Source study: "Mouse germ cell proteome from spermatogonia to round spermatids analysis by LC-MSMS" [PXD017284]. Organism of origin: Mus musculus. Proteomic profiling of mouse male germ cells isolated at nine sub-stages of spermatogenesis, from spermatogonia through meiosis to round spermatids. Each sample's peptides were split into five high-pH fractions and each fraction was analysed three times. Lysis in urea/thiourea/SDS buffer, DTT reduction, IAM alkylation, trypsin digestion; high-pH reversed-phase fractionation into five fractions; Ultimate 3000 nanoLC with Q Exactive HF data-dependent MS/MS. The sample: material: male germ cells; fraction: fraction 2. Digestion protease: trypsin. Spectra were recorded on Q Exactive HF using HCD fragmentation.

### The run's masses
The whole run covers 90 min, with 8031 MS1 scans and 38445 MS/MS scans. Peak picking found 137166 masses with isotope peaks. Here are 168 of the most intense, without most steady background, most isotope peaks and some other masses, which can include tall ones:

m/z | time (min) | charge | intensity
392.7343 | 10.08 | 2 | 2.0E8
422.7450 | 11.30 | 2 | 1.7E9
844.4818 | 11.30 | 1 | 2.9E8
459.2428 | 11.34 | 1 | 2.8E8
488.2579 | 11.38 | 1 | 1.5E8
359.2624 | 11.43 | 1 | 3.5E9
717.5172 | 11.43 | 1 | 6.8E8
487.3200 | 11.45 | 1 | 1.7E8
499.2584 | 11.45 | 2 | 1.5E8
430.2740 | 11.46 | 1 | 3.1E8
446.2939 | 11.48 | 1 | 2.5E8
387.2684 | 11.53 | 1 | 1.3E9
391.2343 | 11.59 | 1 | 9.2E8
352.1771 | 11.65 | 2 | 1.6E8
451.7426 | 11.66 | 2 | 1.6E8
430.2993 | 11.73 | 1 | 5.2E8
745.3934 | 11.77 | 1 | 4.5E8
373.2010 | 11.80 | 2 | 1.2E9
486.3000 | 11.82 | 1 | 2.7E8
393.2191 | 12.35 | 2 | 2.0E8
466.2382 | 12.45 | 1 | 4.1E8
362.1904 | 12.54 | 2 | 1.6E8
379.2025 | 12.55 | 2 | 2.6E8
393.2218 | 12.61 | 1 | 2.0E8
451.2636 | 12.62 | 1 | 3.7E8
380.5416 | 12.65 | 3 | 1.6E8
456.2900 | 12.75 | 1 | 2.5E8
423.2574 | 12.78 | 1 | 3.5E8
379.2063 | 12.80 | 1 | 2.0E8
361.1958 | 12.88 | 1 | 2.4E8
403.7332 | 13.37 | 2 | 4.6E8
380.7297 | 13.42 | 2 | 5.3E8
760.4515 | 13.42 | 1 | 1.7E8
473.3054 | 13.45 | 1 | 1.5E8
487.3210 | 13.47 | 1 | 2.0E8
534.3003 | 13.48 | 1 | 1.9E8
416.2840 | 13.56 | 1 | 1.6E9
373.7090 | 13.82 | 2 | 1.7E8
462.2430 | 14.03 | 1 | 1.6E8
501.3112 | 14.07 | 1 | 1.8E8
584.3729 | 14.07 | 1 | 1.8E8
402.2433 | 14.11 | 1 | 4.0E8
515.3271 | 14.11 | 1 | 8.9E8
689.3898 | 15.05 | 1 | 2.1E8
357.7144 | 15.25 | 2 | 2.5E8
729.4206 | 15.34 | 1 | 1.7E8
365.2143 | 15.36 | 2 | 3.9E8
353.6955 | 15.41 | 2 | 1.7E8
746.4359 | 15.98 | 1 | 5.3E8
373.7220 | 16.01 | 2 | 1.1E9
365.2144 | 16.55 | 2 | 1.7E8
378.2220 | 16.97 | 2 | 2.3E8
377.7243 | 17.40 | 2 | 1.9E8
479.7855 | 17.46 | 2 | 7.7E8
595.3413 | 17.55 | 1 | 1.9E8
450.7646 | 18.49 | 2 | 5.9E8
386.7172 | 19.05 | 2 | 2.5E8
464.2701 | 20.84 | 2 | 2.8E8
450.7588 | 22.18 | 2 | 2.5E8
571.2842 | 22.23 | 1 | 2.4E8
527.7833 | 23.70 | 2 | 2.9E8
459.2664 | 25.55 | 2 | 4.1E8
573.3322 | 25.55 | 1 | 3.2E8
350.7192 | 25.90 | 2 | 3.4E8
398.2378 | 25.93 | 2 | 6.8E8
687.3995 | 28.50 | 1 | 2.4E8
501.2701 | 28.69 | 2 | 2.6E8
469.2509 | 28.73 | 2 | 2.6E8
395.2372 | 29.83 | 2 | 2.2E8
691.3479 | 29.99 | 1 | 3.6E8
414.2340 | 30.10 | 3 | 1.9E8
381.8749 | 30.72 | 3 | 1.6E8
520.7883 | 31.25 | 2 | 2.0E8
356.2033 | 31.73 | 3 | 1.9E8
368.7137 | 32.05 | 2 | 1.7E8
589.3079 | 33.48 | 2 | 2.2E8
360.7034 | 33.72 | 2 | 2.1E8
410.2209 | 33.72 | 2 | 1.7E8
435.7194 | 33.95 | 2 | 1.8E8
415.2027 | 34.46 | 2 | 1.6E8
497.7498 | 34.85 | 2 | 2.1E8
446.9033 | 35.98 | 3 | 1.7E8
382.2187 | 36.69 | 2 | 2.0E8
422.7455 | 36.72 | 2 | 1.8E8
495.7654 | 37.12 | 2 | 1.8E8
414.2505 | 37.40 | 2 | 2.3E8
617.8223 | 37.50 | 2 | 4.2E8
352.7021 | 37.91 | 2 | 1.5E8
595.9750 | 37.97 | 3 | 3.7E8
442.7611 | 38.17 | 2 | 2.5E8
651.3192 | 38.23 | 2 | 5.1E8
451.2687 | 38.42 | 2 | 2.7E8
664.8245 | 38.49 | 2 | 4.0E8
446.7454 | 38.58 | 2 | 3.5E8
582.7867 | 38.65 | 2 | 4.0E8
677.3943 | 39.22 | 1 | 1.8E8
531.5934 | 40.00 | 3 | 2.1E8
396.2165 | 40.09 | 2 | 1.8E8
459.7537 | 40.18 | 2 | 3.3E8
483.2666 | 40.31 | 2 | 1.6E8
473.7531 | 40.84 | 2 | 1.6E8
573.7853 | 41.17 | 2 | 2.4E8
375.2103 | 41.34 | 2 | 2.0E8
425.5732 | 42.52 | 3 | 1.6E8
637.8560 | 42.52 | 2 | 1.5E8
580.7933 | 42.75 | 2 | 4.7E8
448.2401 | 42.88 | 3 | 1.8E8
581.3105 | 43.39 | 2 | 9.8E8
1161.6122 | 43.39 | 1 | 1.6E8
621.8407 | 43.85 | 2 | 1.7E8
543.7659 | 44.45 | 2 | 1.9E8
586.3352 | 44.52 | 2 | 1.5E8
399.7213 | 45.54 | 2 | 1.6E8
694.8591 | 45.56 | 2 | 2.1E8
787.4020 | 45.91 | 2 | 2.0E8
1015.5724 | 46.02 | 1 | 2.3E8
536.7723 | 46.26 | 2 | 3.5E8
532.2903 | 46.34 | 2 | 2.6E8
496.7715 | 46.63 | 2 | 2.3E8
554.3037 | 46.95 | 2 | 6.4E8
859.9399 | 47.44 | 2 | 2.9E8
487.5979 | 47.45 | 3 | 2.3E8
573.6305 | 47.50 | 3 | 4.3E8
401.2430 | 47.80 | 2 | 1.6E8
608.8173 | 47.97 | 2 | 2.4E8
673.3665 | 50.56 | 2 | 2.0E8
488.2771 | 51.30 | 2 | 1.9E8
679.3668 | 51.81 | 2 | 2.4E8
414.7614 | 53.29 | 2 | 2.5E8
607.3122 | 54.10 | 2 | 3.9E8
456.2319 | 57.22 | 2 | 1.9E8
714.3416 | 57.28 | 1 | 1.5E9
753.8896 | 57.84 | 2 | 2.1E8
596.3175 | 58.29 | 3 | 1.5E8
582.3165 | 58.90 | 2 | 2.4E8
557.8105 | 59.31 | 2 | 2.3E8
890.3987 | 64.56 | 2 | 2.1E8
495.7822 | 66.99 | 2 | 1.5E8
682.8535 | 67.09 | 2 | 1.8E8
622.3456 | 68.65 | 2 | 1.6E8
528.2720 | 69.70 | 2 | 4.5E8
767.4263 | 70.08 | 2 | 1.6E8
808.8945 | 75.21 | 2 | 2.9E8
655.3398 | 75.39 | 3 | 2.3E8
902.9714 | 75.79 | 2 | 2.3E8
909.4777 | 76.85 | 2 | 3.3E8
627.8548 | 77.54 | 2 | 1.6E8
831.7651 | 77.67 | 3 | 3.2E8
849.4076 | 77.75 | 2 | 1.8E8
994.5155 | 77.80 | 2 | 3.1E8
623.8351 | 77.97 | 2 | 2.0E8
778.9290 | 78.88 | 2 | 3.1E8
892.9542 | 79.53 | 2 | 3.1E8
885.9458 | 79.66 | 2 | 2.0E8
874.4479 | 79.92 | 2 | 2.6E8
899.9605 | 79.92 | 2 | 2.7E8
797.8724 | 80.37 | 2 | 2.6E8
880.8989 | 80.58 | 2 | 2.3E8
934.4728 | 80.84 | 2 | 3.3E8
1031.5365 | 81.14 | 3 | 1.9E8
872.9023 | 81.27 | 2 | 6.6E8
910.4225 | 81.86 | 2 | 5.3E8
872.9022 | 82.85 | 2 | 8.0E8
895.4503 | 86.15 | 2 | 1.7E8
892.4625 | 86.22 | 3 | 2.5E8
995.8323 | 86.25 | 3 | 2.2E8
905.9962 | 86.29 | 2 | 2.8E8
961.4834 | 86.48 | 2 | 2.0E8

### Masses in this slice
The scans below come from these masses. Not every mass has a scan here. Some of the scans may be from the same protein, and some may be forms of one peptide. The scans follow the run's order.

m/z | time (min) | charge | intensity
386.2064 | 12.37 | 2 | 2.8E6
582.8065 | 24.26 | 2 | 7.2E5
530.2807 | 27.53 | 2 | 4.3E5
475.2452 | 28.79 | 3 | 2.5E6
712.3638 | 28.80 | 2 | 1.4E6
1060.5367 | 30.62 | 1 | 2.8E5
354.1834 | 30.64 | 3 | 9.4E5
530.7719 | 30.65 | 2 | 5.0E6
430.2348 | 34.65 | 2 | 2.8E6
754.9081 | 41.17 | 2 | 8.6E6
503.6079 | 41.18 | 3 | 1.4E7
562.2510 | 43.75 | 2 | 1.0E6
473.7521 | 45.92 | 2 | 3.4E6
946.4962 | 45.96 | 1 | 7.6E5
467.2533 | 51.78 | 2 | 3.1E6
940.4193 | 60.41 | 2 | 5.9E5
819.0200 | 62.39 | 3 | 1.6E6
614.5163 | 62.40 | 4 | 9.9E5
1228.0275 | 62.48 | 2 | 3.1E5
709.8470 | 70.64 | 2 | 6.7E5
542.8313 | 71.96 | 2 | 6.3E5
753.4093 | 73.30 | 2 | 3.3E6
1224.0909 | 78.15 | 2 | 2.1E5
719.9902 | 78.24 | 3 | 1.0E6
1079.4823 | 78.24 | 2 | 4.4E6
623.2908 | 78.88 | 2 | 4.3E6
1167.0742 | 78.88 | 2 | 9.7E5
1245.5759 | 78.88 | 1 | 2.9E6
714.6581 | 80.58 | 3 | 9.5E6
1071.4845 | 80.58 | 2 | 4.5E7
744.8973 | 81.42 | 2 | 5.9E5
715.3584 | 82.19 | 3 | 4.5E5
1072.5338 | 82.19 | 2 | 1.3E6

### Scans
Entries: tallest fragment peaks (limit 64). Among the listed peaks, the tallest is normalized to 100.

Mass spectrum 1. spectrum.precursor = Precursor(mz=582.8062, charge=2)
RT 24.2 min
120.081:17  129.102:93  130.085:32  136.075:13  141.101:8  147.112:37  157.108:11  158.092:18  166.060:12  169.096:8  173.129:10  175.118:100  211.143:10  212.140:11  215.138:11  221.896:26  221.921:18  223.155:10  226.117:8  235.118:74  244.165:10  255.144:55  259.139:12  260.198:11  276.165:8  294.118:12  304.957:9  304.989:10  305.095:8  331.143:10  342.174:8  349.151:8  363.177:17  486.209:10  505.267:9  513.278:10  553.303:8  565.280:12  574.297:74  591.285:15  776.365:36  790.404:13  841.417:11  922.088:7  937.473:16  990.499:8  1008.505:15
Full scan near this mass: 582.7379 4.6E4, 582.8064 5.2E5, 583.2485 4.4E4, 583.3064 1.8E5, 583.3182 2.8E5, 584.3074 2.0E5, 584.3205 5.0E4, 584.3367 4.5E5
Sequences that fit:
#1 RAFSEGQITR	0.99
Source protein: Cell division cycle-associated 7-like protein (Cdca7l, Q922M5)
Peak assignments: 120.081 = immonium F, 157.108 = y1-H2O+, 158.092 = y1-NH3+, 175.118 = y1+, 259.139 = y2-NH3+, 276.165 = y2+, 574.297 = prec-NH3++, 591.285 = b5+, 776.365 = b7+, 790.404 = y7+, 937.473 = y8+, 990.499 = b9+, 1008.505 = y9+

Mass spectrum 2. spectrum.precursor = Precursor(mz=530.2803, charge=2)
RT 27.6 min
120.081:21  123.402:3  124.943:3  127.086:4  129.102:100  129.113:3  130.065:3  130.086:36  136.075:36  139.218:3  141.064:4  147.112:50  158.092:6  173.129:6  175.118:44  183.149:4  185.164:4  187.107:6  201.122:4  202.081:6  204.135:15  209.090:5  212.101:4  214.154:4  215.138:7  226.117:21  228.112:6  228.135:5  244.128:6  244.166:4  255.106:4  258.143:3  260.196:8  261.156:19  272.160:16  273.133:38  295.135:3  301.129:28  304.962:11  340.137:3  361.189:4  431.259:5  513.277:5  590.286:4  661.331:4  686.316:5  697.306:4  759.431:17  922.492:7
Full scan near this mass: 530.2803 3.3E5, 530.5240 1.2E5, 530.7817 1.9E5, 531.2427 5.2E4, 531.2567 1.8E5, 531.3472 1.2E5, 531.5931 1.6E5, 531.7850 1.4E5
Sequences that fit:
#1 HYGGLTGLNK	0.99
Source protein: Phosphoglycerate mutase 1 (Pgam1, Q9DBJ1) (or a close relative)
Peak assignments: 129.102 = y1-H2O+, 130.086 = y1-NH3+, 136.075 = immonium Y, 147.112 = y1+, 215.138 = internal LT, 228.135 = internal LN, 244.128 = y2-NH3+, 258.143 = y5-NH3++, 261.156 = y2+, 272.160 = internal GLT, 273.133 = a2+, 301.129 = b2+, 340.137 = b3-H2O+, 431.259 = y4+, 686.316 = b7+, 759.431 = y8+, 922.492 = y9+

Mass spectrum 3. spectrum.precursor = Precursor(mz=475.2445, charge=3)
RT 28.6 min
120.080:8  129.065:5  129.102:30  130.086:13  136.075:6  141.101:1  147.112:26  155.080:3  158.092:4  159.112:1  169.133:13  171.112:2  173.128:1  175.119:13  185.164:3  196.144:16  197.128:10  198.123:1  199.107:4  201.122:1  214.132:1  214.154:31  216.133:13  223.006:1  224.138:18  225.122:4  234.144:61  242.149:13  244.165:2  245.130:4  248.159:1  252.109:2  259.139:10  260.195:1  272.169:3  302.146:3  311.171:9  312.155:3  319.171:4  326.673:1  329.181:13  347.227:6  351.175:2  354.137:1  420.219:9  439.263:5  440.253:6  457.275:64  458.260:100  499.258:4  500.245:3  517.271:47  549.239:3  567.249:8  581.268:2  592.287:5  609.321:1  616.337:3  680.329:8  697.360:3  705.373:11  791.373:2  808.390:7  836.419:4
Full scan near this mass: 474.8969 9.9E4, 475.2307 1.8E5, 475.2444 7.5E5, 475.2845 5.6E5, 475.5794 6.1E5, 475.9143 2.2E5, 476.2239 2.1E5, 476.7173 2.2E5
Sequences that fit:
#1 VNHSELQVPTSGR	0.99
Source protein: Protein VAC14 homolog (Vac14, Q80WQ2)
Peak assignments: 158.092 = y1-NH3+, 175.119 = y1+, 259.139 = y5++, 302.146 = y3-NH3+, 319.171 = y3+, 351.175 = b3+, 420.219 = y4+, 499.258 = y5-H2O+, 500.245 = y5-NH3+, 517.271 = y5+, 549.239 = b5-H2O+, 567.249 = b5+, 616.337 = y6+, 680.329 = b6+, 791.373 = b7-NH3+, 808.390 = b7+

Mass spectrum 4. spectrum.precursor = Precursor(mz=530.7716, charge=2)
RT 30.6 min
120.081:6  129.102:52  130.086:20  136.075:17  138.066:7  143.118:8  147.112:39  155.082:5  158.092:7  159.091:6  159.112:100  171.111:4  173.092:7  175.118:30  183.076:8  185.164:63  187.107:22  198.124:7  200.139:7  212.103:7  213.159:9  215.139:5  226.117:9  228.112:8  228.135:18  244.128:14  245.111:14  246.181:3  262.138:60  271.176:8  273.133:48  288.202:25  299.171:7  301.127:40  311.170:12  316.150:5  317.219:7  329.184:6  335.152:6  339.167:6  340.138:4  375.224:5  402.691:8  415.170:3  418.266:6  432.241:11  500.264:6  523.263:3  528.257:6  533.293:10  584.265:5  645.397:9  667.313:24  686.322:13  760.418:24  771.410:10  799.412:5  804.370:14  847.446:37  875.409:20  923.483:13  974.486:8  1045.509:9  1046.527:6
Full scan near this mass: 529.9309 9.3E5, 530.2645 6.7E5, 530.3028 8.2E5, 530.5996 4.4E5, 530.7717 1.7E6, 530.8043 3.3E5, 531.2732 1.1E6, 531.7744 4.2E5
Against scan 2, this peptide measures about 0.98 Da heavier. Shared peaks include scan 2's b2+, b7+ and y1+. Moved by the same mass: that scan's y2+ to 262.138, y4+ to 432.241, y8+ to 760.418, y9+ to 923.483.
Sequences that fit:
#1 HYGGLTGLN(deam)K	0.99
Source protein: Phosphoglycerate mutase 1 (Pgam1, Q9DBJ1) (or a close relative)
Peak assignments: 129.102 = y1-H2O+, 130.086 = y1-NH3+, 136.075 = immonium Y, 147.112 = y1+, 228.135 = internal GGL, 244.128 = y2-H2O+, 245.111 = y2-NH3+, 262.138 = y2+, 273.133 = a2+, 301.127 = b2+, 329.184 = internal GGLT, 340.138 = b3-H2O+, 375.224 = y3+, 415.170 = b4+, 432.241 = y4+, 500.264 = a5+, 528.257 = b5+, 533.293 = y5+, 686.322 = b7+, 760.418 = y8+, 771.410 = a8+, 799.412 = b8+, 923.483 = y9+

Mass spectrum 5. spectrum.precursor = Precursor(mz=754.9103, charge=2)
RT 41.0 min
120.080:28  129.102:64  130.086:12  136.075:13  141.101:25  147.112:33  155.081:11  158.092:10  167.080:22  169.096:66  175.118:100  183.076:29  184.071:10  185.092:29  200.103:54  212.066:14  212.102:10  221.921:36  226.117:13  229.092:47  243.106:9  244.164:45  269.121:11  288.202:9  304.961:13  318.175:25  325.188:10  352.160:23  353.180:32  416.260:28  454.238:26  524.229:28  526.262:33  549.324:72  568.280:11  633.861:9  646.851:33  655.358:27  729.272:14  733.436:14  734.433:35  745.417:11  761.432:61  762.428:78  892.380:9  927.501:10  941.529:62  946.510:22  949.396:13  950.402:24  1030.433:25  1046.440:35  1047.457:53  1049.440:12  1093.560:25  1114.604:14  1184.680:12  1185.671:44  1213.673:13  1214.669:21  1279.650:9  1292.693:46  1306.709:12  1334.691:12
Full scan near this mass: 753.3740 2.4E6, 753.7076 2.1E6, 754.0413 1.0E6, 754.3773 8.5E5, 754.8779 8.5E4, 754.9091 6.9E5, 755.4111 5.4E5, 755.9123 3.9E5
Sequences that fit:
#1 AQPDRPVSLEQLR	0.99
Source protein: Acireductone dioxygenase (Adi1, Q99JT9)
Peak assignments: 158.092 = y1-NH3+, 175.118 = y1+, 183.076 = b2-NH3+, 200.103 = b2+, 288.202 = y2+, 416.260 = y3+, 549.324 = y9++, 568.280 = b5+, 646.851 = y11-NH3++, 655.358 = y11++, 745.417 = y6+, 941.529 = y8+, 946.510 = b9-H2O+, 1093.560 = b10+, 1292.693 = y11-NH3+, 1306.709 = a12+, 1334.691 = b12+

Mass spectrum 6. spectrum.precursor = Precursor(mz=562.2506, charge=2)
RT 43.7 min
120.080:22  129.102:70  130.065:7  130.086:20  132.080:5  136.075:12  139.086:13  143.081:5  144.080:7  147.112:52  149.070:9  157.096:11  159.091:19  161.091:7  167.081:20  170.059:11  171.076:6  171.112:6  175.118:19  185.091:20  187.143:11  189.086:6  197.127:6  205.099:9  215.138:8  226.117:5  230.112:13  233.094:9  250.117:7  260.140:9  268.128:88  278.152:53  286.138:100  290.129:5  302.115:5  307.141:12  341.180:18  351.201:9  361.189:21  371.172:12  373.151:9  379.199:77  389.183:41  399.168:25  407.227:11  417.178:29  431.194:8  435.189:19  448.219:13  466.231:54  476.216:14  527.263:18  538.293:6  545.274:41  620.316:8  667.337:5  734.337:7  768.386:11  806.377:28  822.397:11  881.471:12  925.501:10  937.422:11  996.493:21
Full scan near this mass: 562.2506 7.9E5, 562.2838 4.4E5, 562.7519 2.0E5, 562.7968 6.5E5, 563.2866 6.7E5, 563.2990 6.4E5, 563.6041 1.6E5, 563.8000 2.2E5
Sequences that fit:
#1 WMGESQMVR	0.90
Source protein: 2-5A-dependent ribonuclease (Rnasel, Q05921)
Peak assignments: 159.091 = immonium W, 175.118 = y1+, 290.129 = a2+, 620.316 = y5+, 806.377 = y7+, 937.422 = y8+

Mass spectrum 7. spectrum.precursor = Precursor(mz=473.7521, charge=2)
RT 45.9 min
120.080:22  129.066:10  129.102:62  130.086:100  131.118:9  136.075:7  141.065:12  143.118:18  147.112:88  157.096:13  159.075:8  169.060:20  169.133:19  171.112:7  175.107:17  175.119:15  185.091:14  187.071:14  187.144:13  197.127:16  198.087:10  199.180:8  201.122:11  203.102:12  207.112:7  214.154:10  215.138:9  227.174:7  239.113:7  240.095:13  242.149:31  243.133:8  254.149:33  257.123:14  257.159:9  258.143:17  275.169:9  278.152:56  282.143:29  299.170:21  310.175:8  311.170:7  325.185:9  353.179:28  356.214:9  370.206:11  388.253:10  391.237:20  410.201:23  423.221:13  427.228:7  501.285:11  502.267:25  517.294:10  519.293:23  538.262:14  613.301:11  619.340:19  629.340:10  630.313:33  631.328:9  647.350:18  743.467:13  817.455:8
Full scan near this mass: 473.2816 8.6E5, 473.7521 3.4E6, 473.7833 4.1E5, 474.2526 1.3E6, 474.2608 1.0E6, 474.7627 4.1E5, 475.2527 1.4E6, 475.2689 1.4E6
Sequences that fit:
#1 EGLQQLMK	0.99
Source protein: Protein Niban 1 (Niban1, Q3UW53)
Peak assignments: 129.102 = y1-H2O+, 130.086 = y1-NH3+, 147.112 = y1+, 159.075 = a2+, 169.060 = b2-H2O+, 187.071 = b2+, 278.152 = y2+, 282.143 = b3-H2O+, 299.170 = internal GLQ, 370.206 = internal LQQ, 391.237 = y3+, 410.201 = b4-H2O+, 427.228 = internal GLQQ, 501.285 = y4-H2O+, 502.267 = y4-NH3+, 519.293 = y4+, 538.262 = b5-H2O+, 647.350 = y5+, 817.455 = y7+

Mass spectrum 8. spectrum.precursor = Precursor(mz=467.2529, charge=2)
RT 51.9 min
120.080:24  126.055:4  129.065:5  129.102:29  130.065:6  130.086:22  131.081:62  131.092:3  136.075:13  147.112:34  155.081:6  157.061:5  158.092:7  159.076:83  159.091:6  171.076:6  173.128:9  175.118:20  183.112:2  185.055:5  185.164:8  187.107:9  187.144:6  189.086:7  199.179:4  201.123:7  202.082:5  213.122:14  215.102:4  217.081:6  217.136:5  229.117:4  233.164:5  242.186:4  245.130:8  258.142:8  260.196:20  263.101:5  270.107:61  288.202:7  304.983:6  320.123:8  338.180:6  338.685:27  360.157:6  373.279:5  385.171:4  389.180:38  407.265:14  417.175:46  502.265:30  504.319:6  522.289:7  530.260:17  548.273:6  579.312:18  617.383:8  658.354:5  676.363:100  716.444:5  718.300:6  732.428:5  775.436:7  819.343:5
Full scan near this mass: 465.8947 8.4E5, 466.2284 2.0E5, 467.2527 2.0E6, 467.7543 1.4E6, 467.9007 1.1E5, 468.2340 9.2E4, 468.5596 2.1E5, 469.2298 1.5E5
Sequences that fit:
#1 SAVPGDFLK	0.99
Source protein: Protein KTI12 homolog (Kti12, Q9D1R2)
Peak assignments: 120.080 = immonium F, 129.102 = y1-H2O+, 130.086 = y1-NH3+, 131.081 = a2+, 147.112 = y1+, 155.081 = internal PG, 159.076 = b2+, 242.186 = y2-H2O+, 258.142 = b3+, 260.196 = y2+, 263.101 = internal DF, 270.107 = internal PGD, 320.123 = internal GDF, 338.685 = y6++, 407.265 = y3+, 417.175 = internal PGDF, 522.289 = y4+, 530.260 = internal PGDFL, 579.312 = y5+, 658.354 = y6-H2O+, 676.363 = y6+, 775.436 = y7+

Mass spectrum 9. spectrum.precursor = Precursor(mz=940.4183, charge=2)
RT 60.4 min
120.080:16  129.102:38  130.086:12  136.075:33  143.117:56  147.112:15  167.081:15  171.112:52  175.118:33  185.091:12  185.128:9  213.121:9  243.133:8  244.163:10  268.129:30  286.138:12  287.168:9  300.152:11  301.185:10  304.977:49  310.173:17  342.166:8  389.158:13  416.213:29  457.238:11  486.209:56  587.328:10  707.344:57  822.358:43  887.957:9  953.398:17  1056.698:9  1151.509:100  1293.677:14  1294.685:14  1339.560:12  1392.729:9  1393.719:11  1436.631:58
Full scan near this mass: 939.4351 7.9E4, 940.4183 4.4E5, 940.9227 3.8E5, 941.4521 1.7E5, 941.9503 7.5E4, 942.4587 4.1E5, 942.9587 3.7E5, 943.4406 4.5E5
Sequences that fit:
#1 GLEGSPSTPTMN(deam)SYFYK	0.99
Source protein: Protein VAC14 homolog (Vac14, Q80WQ2)
Peak assignments: 120.080 = immonium F, 129.102 = y1-H2O+, 130.086 = y1-NH3+, 136.075 = immonium Y, 143.117 = a2+, 147.112 = y1+, 167.081 = internal SP-H2O, 171.112 = b2+, 185.091 = internal SP, 243.133 = internal LE, 268.129 = internal PST-H2O, 286.138 = internal PST, 300.152 = b3+, 310.173 = y2+, 457.238 = y3+, 707.344 = y5+, 822.358 = y6+, 953.398 = y7+, 1151.509 = y9+, 1339.560 = y11+, 1436.631 = y12+

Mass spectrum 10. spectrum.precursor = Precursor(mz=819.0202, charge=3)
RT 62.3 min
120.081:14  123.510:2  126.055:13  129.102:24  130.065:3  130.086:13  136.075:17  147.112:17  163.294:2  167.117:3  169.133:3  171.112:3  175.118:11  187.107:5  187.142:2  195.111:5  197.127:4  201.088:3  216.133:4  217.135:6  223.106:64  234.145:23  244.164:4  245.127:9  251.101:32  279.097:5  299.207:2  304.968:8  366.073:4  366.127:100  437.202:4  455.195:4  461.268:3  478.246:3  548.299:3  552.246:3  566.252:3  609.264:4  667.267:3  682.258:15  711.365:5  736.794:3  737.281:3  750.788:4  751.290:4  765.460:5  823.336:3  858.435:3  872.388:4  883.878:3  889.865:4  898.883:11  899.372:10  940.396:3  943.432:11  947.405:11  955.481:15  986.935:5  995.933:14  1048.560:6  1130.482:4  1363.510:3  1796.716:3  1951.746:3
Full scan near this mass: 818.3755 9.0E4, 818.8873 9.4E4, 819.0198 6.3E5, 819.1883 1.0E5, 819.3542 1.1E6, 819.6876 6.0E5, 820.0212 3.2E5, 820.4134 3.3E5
Sequences that fit:
#1 SYDVPPPPMEPDHPFYSNISK and a calcium ion in place of two protons (+37.947 Da), position not fixed by the fragments	0.90
Source protein: Phosphoglycerate mutase 1 (Pgam1, Q9DBJ1)
Peak assignments: 120.081 = immonium F, 129.102 = y1-H2O+, 130.086 = y1-NH3+, 136.075 = immonium Y, 147.112 = y1+, 167.117 = internal PP-CO, 169.133 = internal VP-CO, 195.111 = internal PP, 197.127 = internal VP, 216.133 = y2-H2O+, 223.106 = a2+, 234.145 = y2+, 245.127 = internal PF, 251.101 = b2+, 279.097 = internal YD, 366.127 = b3+, 461.268 = y4+, 478.246 = y8++, 548.299 = y5+, 609.264 = internal PFYSN, 711.365 = y6+, 750.788 = b13++, 751.290 = b13++ 13C, 858.435 = y7+, 889.865 = y15-H2O++, 898.883 = y15++, 947.405 = y16++, 955.481 = y8+, 986.935 = y17-H2O++, 995.933 = y17++, 1363.510 = b12+

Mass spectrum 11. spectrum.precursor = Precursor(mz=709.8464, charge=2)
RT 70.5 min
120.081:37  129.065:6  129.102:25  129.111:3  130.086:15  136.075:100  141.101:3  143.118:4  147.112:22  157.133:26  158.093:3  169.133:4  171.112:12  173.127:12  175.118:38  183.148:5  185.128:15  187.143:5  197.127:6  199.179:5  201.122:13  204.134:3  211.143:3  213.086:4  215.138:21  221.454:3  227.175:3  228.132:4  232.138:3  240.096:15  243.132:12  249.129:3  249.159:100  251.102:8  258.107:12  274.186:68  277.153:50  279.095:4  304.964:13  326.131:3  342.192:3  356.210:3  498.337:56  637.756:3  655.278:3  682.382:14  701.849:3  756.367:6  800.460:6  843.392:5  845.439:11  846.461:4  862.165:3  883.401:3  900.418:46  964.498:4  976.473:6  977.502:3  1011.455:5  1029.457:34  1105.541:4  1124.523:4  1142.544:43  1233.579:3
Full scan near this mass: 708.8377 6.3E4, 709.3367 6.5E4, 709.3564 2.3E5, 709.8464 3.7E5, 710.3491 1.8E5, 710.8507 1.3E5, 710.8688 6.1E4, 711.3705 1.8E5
Sequences that fit:
#1 YILEGSGYFDVR	0.99
Source protein: Acireductone dioxygenase (Adi1, Q99JT9)
Peak assignments: 120.081 = immonium F, 136.075 = immonium Y, 158.093 = y1-NH3+, 175.118 = y1+, 199.179 = internal IL-CO, 215.138 = internal LE-CO, 227.175 = internal IL, 243.132 = internal LE, 249.159 = a2+, 274.186 = y2+, 277.153 = b2+, 756.367 = y6+, 843.392 = y7+, 900.418 = y8+, 1011.455 = y9-H2O+, 1029.457 = y9+, 1124.523 = y10-H2O+, 1142.544 = y10+

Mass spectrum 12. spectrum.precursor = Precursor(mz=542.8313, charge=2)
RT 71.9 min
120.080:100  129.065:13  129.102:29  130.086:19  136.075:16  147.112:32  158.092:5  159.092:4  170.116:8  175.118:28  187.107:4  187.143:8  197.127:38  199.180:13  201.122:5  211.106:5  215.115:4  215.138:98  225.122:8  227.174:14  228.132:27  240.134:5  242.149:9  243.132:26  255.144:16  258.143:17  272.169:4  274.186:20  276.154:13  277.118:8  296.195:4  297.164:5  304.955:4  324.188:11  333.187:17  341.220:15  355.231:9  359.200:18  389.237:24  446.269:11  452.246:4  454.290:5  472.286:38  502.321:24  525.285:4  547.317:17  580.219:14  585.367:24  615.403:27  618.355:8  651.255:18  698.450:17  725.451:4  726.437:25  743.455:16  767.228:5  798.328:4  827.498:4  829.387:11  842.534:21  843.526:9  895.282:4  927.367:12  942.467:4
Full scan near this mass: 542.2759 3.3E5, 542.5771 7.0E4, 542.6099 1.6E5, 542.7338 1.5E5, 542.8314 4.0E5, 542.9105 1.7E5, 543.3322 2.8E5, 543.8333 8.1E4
Sequences that fit:
#1 EIVQLLLEK	0.99
Source protein: 2-5A-dependent ribonuclease (Rnasel, Q05921)
Peak assignments: 129.102 = y1-H2O+, 130.086 = y1-NH3+, 147.112 = y1+, 215.138 = a2+, 225.122 = b2-H2O+, 243.132 = b2+, 258.143 = y2-H2O+, 276.154 = y2+, 324.188 = b3-H2O+, 355.231 = internal QLL, 389.237 = y3+, 452.246 = b4-H2O+, 502.321 = y4+, 615.403 = y5+, 725.451 = y6-H2O+, 726.437 = y6-NH3+, 743.455 = y6+, 842.534 = y7+

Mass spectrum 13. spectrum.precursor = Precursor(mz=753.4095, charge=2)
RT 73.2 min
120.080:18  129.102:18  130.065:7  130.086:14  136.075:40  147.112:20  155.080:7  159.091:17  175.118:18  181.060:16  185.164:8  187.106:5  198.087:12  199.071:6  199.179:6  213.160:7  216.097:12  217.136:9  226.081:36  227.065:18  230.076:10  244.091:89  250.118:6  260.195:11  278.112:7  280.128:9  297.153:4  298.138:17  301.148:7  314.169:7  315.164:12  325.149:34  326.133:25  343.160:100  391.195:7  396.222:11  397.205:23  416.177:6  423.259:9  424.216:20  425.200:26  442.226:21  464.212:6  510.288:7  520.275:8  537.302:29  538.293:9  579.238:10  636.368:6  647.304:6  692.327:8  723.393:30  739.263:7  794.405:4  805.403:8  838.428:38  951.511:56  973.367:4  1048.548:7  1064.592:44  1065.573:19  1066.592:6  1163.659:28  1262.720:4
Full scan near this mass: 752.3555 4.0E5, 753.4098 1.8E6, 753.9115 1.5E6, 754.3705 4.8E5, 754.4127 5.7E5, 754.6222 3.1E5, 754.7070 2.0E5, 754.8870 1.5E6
Sequences that fit:
#1 QDVVILDSVNYIK	0.99
Source protein: Protein KTI12 homolog (Kti12, Q9D1R2)
Peak assignments: 129.102 = y1-H2O+, 130.086 = y1-NH3+, 136.075 = immonium Y, 147.112 = y1+, 185.164 = internal VI-CO, 187.106 = internal SV, 213.160 = internal VI, 216.097 = a2+, 226.081 = b2-H2O+, 227.065 = b2-NH3+, 244.091 = b2+, 250.118 = internal NY-CO, 260.195 = y2+, 278.112 = internal NY, 301.148 = internal SVN, 314.169 = internal DVV, 315.164 = a3+, 325.149 = b3-H2O+, 326.133 = b3-NH3+, 343.160 = b3+, 391.195 = internal NYI, 416.177 = internal DSVN, 423.259 = y3+, 424.216 = b4-H2O+, 425.200 = b4-NH3+, 442.226 = b4+, 464.212 = internal SVNY, 520.275 = y4-NH3+, 537.302 = y4+, 636.368 = y5+, 723.393 = y6+, 838.428 = y7+, 951.511 = y8+, 1064.592 = y9+, 1163.659 = y10+, 1262.720 = y11+

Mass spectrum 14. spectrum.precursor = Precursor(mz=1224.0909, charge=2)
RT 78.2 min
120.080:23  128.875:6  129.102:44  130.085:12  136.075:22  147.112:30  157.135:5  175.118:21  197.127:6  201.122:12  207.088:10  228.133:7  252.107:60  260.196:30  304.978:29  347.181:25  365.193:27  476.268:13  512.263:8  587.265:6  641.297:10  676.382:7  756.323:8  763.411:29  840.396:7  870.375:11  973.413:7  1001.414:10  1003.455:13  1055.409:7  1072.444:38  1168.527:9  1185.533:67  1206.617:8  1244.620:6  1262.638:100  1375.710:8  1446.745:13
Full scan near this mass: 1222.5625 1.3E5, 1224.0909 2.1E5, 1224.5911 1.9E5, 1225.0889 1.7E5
Sequences that fit:
#1 HNLFEDNMALPSESVSSLTDLK	0.90
Source protein: Protein Niban 1 (Niban1, Q3UW53)
Peak assignments: 120.080 = immonium F, 129.102 = y1-H2O+, 130.085 = y1-NH3+, 147.112 = y1+, 201.122 = internal SL, 228.133 = internal NL, 252.107 = b2+, 260.196 = y2+, 347.181 = b3-H2O+, 365.193 = b3+, 476.268 = y4+, 512.263 = b4+, 587.265 = internal PSESVS, 641.297 = b5+, 676.382 = y6+, 756.323 = b6+, 763.411 = y7+, 870.375 = b7+, 973.413 = a8+, 1001.414 = b8+, 1055.409 = b9-NH3+, 1072.444 = b9+, 1168.527 = b10-NH3+, 1185.533 = b10+, 1244.620 = y12-H2O+, 1262.638 = y12+, 1375.710 = y13+, 1446.745 = y14+

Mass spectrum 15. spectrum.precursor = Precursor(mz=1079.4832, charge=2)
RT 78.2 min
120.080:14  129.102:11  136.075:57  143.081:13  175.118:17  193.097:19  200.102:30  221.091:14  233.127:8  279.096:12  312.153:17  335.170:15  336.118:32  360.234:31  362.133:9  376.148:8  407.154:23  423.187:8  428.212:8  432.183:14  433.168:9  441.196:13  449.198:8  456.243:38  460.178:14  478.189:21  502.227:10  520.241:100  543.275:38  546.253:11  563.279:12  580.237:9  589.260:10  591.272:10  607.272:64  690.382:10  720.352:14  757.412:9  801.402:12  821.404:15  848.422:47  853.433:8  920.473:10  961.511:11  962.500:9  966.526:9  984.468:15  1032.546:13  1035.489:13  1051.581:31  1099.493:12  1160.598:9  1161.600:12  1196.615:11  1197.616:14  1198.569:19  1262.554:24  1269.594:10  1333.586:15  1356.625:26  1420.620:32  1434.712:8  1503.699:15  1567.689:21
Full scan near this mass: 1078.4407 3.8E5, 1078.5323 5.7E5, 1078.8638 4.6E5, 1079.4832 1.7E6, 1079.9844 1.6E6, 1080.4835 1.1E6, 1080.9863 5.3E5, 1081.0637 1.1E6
Sequences that fit:
#1 AAGYDLFSAYDYTISPM(ox)EK	0.99
Source protein: Deoxyuridine 5'-triphosphate nucleotidohydrolase (Dut, Q9CQ43)
Peak assignments: 120.080 = immonium F, 129.102 = y1-H2O+, 136.075 = immonium Y, 143.081 = b2+, 193.097 = internal GY-CO, 200.102 = b3+, 221.091 = internal GY, 279.096 = internal YD, 336.118 = internal GYD, 407.154 = internal AGYD, 423.187 = y3+, 449.198 = internal GYDL, 456.243 = y4-CH4SO+, 460.178 = b5-H2O+, 478.189 = b5+, 502.227 = y4-H2O+, 520.241 = y4+, 543.275 = y5-CH4SO+, 563.279 = a6+, 589.260 = y5-H2O+, 591.272 = b6+, 607.272 = y5+, 720.352 = y6+, 821.404 = y7+, 920.473 = y8-CH4SO+, 984.468 = y8+, 1035.489 = y9-CH4SO+, 1099.493 = y9+, 1262.554 = y10+, 1269.594 = y11-CH4SO+, 1333.586 = y11+, 1356.625 = y12-CH4SO+, 1420.620 = y12+, 1503.699 = y13-CH4SO+, 1567.689 = y13+

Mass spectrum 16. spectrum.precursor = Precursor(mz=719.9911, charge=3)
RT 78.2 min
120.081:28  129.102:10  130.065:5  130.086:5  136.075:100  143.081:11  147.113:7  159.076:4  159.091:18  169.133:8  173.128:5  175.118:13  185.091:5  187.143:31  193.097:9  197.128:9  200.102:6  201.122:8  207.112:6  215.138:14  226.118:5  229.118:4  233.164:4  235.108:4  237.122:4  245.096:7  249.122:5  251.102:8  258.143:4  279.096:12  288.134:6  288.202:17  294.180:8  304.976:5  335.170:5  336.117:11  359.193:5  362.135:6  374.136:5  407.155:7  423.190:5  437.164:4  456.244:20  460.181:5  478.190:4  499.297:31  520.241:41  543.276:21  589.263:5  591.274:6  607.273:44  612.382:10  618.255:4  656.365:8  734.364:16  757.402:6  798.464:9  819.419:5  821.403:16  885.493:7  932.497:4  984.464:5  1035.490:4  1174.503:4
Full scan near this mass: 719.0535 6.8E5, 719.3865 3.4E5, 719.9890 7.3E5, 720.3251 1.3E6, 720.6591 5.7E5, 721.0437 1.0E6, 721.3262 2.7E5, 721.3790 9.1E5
Same neutral mass as scan 15, in a different charge state and at about the same time. Shared peaks include that scan's b3+, b5+, b6+, y3+, y4+, y5+, y7+ and y8+.
Sequences that fit:
#1 AAGYDLFSAYDYTISPM(ox)EK	0.99
Source protein: Deoxyuridine 5'-triphosphate nucleotidohydrolase (Dut, Q9CQ43)
Peak assignments: 120.081 = immonium F, 129.102 = y1-H2O+, 130.086 = y1-NH3+, 136.075 = immonium Y, 143.081 = b2+, 147.113 = y1+, 159.076 = internal SA, 173.128 = internal IS-CO, 185.091 = internal SP, 187.143 = internal TI-CO, 197.128 = internal TI-H2O, 200.102 = b3+, 201.122 = internal IS, 207.112 = internal FS-CO, 215.138 = internal TI, 229.118 = internal DL, 235.108 = internal FS, 245.096 = internal PM(ox), 251.102 = internal YD-CO, 258.143 = y2-H2O+, 279.096 = internal YD, 336.117 = internal GYD, 359.193 = y3-CH4SO+, 374.136 = internal PM(ox)E, 407.155 = internal AGYD, 423.190 = y3+, 437.164 = internal SAYD, 456.244 = y4-CH4SO+, 460.181 = b5-H2O+, 478.190 = b5+, 520.241 = y4+, 543.276 = y5-CH4SO+, 589.263 = y5-H2O+, 591.274 = b6+, 607.273 = y5+, 757.402 = y7-CH4SO+, 821.403 = y7+, 984.464 = y8+, 1035.490 = y9-CH4SO+, 1174.503 = b11+

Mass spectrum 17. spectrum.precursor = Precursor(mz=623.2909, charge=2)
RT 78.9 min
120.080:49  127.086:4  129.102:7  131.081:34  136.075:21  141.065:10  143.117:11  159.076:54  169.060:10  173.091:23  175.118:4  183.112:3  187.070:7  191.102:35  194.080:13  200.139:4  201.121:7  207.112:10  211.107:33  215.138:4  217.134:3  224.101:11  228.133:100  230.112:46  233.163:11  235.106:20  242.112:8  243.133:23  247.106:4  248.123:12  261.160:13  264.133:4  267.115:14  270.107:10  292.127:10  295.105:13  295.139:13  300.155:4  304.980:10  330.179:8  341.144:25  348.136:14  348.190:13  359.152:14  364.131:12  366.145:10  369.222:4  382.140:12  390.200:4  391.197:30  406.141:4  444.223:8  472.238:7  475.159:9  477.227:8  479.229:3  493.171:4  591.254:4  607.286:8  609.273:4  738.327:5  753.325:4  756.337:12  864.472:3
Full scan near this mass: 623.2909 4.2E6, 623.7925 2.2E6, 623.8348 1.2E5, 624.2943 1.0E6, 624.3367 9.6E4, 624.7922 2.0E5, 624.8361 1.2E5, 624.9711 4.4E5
Sequences that fit:
#1 VQYMSFLEGTA	0.99
Source protein: Acireductone dioxygenase (Adi1, Q99JT9)
Peak assignments: 120.080 = immonium F, 131.081 = internal GT-CO, 136.075 = immonium Y, 141.065 = internal GT-H2O, 159.076 = internal GT, 169.060 = internal EG-H2O, 173.091 = y2-H2O+, 187.070 = internal EG, 191.102 = y2+, 200.139 = a2+, 207.112 = internal SF-CO, 211.107 = b2-NH3+, 215.138 = internal LE-CO, 228.133 = b2+, 230.112 = y3-H2O+, 233.163 = internal FL-CO, 235.106 = internal SF, 243.133 = internal LE, 248.123 = y3+, 261.160 = internal FL, 264.133 = internal QY-CO, 292.127 = internal QY, 300.155 = internal LEG, 330.179 = internal SFL-H2O, 348.136 = internal MSF-H2O, 348.190 = internal SFL, 359.152 = y4-H2O+, 364.131 = internal YMS-H2O, 366.145 = internal MSF, 382.140 = internal YMS, 390.200 = internal FLE, 391.197 = b3+, 472.238 = y5-H2O+, 479.229 = internal MSFL, 591.254 = b5-H2O+, 609.273 = b5+, 738.327 = b6-H2O+, 756.337 = b6+

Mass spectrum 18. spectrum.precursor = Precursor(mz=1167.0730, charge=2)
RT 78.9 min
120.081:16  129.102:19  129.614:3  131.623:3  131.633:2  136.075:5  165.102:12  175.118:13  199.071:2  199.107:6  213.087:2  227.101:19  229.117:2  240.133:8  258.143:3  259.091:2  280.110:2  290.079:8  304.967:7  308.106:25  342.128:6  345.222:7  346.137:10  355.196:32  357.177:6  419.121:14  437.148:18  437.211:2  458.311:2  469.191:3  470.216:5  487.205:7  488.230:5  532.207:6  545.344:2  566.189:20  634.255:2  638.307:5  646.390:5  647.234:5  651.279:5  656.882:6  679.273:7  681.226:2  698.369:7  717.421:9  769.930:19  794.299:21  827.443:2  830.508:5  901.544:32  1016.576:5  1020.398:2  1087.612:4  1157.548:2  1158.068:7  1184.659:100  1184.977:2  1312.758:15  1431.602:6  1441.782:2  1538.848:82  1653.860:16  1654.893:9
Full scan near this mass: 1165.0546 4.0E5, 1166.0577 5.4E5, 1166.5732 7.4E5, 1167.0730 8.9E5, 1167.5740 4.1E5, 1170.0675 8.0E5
Sequences that fit:
#1 FC(cam)EELDPEKPADALATSLGLR with an M+1 precursor	0.99
Source protein: Histone PARylation factor 1 (Hpf1, Q8CFE2)
Peak assignments: 120.081 = immonium F, 175.118 = y1+, 199.107 = internal PE-CO, 213.087 = internal DP, 227.101 = internal PE, 229.117 = internal LD, 240.133 = internal EK-H2O, 258.143 = internal EK, 259.091 = internal EE, 280.110 = a2+, 290.079 = internal C(cam)E, 308.106 = b2+, 342.128 = internal DPE, 345.222 = y3+, 355.196 = internal PEK, 419.121 = internal C(cam)EE, 437.148 = b3+, 458.311 = y4+, 487.205 = internal EELD, 532.207 = internal C(cam)EEL, 545.344 = y5+, 566.189 = b4+, 646.390 = y6+, 651.279 = a5+, 656.882 = y13++, 679.273 = b5+, 717.421 = y7+, 769.930 = y15++, 794.299 = b6+, 827.443 = y16++, 830.508 = y8+, 901.544 = y9+, 1016.576 = y10+, 1020.398 = b8+, 1087.612 = y11+, 1158.068 = prec-NH3++, 1184.659 = y12+, 1312.758 = y13+, 1431.602 = b12+, 1441.782 = y14+, 1538.848 = y15+, 1653.860 = y16+

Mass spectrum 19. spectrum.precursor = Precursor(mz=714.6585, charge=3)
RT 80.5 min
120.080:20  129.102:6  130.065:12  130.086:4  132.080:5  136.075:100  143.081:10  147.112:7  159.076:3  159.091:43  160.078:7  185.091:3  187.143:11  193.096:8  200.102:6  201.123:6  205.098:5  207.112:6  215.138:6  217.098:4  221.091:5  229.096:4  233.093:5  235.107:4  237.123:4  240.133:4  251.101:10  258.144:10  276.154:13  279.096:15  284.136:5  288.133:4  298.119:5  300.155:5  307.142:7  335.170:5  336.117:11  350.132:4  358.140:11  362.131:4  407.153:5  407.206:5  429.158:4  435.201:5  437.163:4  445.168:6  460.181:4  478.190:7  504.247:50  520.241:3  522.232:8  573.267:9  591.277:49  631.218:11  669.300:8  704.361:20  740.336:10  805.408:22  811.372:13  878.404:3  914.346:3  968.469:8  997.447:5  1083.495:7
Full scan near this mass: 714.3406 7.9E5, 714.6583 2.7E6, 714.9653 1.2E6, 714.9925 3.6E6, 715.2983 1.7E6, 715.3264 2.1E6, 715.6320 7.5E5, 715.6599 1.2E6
Relative to scan 16, this peptide measures about 16.00 Da lighter. Shared peaks include scan 16's b2+, b3+, b5+, b6+ and y1+. Moved by the same mass: that scan's y4+ to 504.247, y7+ to 805.408, y8+ to 968.469.
Sequences that fit:
#1 AAGYDLFSAYDYTISPMEK	0.99
Source protein: Deoxyuridine 5'-triphosphate nucleotidohydrolase (Dut, Q9CQ43)
Peak assignments: 120.080 = immonium F, 129.102 = y1-H2O+, 130.086 = y1-NH3+, 136.075 = immonium Y, 143.081 = b2+, 147.112 = y1+, 159.076 = internal SA, 185.091 = internal SP, 187.143 = internal TI-CO, 193.096 = internal GY-CO, 200.102 = b3+, 201.123 = internal IS, 207.112 = internal FS-CO, 215.138 = internal TI, 217.098 = internal FS-H2O, 221.091 = internal GY, 235.107 = internal FS, 251.101 = internal YD-CO, 258.144 = y2-H2O+, 276.154 = y2+, 279.096 = internal YD, 336.117 = internal GYD, 350.132 = internal AYD, 358.140 = internal PME, 407.153 = internal AGYD, 437.163 = internal SAYD, 460.181 = b5-H2O+, 478.190 = b5+, 504.247 = y4+, 573.267 = b6-H2O+, 591.277 = b6+, 704.361 = y6+, 805.408 = y7+, 878.404 = b9-H2O+, 968.469 = y8+, 1083.495 = y9+

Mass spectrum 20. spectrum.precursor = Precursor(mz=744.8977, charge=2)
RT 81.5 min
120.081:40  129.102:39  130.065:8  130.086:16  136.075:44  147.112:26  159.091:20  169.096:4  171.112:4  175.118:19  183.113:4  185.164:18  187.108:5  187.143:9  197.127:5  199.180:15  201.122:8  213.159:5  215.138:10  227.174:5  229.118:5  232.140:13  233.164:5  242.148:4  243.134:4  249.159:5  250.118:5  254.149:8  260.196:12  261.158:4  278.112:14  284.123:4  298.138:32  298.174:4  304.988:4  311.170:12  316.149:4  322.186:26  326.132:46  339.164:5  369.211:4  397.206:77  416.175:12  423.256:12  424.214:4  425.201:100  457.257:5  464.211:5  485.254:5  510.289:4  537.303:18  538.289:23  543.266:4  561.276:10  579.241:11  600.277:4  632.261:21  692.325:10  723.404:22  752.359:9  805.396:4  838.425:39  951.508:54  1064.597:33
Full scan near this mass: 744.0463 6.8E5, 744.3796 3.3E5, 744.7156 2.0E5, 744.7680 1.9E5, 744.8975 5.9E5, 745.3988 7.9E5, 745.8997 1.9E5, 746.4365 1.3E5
Relative to scan 13, the neutral mass is about 17.02 Da lighter. Shared peaks include that scan's y1+, y2+, y3+, y4+, y6+, y7+, y8+ and y9+. Moved by the same mass: that scan's b3+ to 326.132, b4+ to 425.201.
Sequences that fit:
#1 (pyro)-QDVVILDSVNYIK	0.99
Source protein: Protein KTI12 homolog (Kti12, Q9D1R2)
Peak assignments: 129.102 = y1-H2O+, 130.086 = y1-NH3+, 136.075 = immonium Y, 147.112 = y1+, 169.096 = internal SV-H2O, 185.164 = internal VI-CO, 187.108 = internal SV, 199.180 = internal IL-CO, 201.122 = internal LD-CO, 213.159 = internal VI, 227.174 = internal IL, 229.118 = internal LD, 250.118 = internal NY-CO, 260.196 = y2+, 278.112 = internal NY, 298.138 = a3+, 316.149 = internal LDS, 326.132 = b3+, 397.206 = a4+, 416.175 = internal DSVN, 423.256 = y3+, 425.201 = b4+, 464.211 = internal SVNY, 510.289 = a5+, 537.303 = y4+, 538.289 = b5+, 723.404 = y6+, 838.425 = y7+, 951.508 = y8+, 1064.597 = y9+

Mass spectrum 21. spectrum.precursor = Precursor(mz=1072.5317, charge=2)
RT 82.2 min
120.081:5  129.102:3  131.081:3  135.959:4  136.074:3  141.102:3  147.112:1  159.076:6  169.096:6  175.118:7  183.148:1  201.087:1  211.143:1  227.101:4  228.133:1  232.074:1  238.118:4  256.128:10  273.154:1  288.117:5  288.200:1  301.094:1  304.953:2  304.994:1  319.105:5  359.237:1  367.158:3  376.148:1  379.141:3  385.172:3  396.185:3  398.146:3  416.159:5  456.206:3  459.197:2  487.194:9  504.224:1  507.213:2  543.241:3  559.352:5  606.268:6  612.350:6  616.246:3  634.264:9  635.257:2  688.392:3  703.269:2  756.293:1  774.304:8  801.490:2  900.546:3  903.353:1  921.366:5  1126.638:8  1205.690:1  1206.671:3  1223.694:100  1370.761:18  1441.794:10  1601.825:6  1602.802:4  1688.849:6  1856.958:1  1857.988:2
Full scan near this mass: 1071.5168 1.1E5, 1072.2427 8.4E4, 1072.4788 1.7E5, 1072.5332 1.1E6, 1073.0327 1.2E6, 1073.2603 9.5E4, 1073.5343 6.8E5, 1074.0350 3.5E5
Sequences that fit:
#1 SAEPASC(cam)AFPPEVLESLALR	0.99
Source protein: Protein KTI12 homolog (Kti12, Q9D1R2)
Peak assignments: 120.081 = immonium F, 131.081 = a2+, 141.102 = internal PA-CO, 159.076 = b2+, 169.096 = internal PA, 175.118 = y1+, 201.087 = internal AE, 227.101 = internal EP, 232.074 = internal C(cam)A, 238.118 = internal PAS-H2O, 256.128 = internal PAS, 288.117 = b3+, 288.200 = y2+, 301.094 = internal ASC(cam)-H2O, 319.105 = internal ASC(cam), 359.237 = y3+, 367.158 = b4-H2O+, 379.141 = internal C(cam)AF, 385.172 = b4+, 416.159 = internal PASC(cam), 456.206 = b5+, 487.194 = internal PASC(cam)A, 543.241 = b6+, 559.352 = y5+, 612.350 = y11++, 634.264 = internal PASC(cam)AF, 688.392 = y6+, 703.269 = b7+, 756.293 = b8-H2O+, 774.304 = b8+, 801.490 = y7+, 900.546 = y8+, 903.353 = b9-H2O+, 921.366 = b9+, 1126.638 = y10+, 1205.690 = y11-H2O+, 1206.671 = y11-NH3+, 1223.694 = y11+, 1370.761 = y12+, 1441.794 = y13+, 1601.825 = y14+, 1688.849 = y15+, 1856.958 = y17+

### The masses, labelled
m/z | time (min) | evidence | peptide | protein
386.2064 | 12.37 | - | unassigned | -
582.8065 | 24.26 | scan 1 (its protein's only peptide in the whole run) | RAFSEGQITR | Cdca7l (rests on one peptide)
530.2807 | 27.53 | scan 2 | HYGGLTGLNK | Pgam1 (or a close relative)
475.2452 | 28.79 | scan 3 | VNHSELQVPTSGR | Vac14
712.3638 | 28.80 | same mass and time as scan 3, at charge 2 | VNHSELQVPTSGR | Vac14
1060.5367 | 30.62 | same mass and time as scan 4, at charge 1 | HYGGLTGLN(deam)K | Pgam1 (or a close relative)
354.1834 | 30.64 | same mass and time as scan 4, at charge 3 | HYGGLTGLN(deam)K | Pgam1 (or a close relative)
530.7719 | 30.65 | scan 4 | HYGGLTGLN(deam)K | Pgam1 (or a close relative)
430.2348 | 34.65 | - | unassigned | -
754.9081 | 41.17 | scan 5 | AQPDRPVSLEQLR | Adi1
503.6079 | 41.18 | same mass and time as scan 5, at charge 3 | AQPDRPVSLEQLR | Adi1
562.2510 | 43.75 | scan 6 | WMGESQMVR | Rnasel
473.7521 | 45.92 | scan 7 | EGLQQLMK | Niban1
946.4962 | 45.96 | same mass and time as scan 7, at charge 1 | EGLQQLMK | Niban1
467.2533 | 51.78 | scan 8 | SAVPGDFLK | Kti12
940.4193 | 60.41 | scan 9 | GLEGSPSTPTMN(deam)SYFYK | Vac14
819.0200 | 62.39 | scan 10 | SYDVPPPPMEPDHPFYSNISK and a calcium ion in place of two protons (+37.947 Da), position not fixed by the fragments | Pgam1
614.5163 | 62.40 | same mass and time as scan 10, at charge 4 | SYDVPPPPMEPDHPFYSNISK with a calcium ion in place of two protons (+37.947 Da); the site is not settled | Pgam1
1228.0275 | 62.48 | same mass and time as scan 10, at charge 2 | SYDVPPPPMEPDHPFYSNISK and a calcium ion in place of two protons (+37.947 Da), position not fixed by the fragments | Pgam1
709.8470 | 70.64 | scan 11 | YILEGSGYFDVR | Adi1
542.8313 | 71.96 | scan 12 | EIVQLLLEK | Rnasel
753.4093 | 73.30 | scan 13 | QDVVILDSVNYIK | Kti12
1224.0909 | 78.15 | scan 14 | HNLFEDNMALPSESVSSLTDLK | Niban1
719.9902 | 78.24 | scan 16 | AAGYDLFSAYDYTISPM(ox)EK | Dut
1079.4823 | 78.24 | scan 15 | AAGYDLFSAYDYTISPM(ox)EK | Dut
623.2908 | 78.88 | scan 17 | VQYMSFLEGTA | Adi1
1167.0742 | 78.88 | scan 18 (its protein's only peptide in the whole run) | FC(cam)EELDPEKPADALATSLGLR with an M+1 precursor | Hpf1 (rests on one peptide)
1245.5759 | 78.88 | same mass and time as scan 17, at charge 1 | VQYMSFLEGTA | Adi1
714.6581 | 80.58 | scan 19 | AAGYDLFSAYDYTISPMEK | Dut
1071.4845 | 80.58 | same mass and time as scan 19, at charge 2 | AAGYDLFSAYDYTISPMEK | Dut
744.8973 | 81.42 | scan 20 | (pyro)-QDVVILDSVNYIK | Kti12
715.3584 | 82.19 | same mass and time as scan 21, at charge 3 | SAEPASC(cam)AFPPEVLESLALR | Kti12
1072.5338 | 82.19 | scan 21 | SAEPASC(cam)AFPPEVLESLALR | Kti12

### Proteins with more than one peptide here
- Scans 2, 4 and 10: 2 peptides of Phosphoglycerate mutase 1 (Pgam1, Q9DBJ1). These scans cover residues 91-100 and 118-138 of its 254 residues. 1 of the peptides could also come from a close relative.
- Scans 3 and 9: 2 peptides of Protein VAC14 homolog (Vac14, Q80WQ2). These scans cover residues 490-502 and 513-529 of its 782 residues.
- Scans 5, 11 and 17: 3 peptides of Acireductone dioxygenase (Adi1, Q99JT9). These scans cover residues 20-32, 97-108 and 169-179 of its 179 residues.
- Scans 6 and 12: 2 peptides of 2-5A-dependent ribonuclease (Rnasel, Q05921). These scans cover residues 287-295 and 508-516 of its 735 residues.
- Scans 7 and 14: 2 peptides of Protein Niban 1 (Niban1, Q3UW53). These scans cover residues 390-397 and 565-586 of its 926 residues.
- Scans 8, 13, 20 and 21: 3 peptides of Protein KTI12 homolog (Kti12, Q9D1R2). These scans cover residues 73-85, 193-212 and 288-296 of its 351 residues.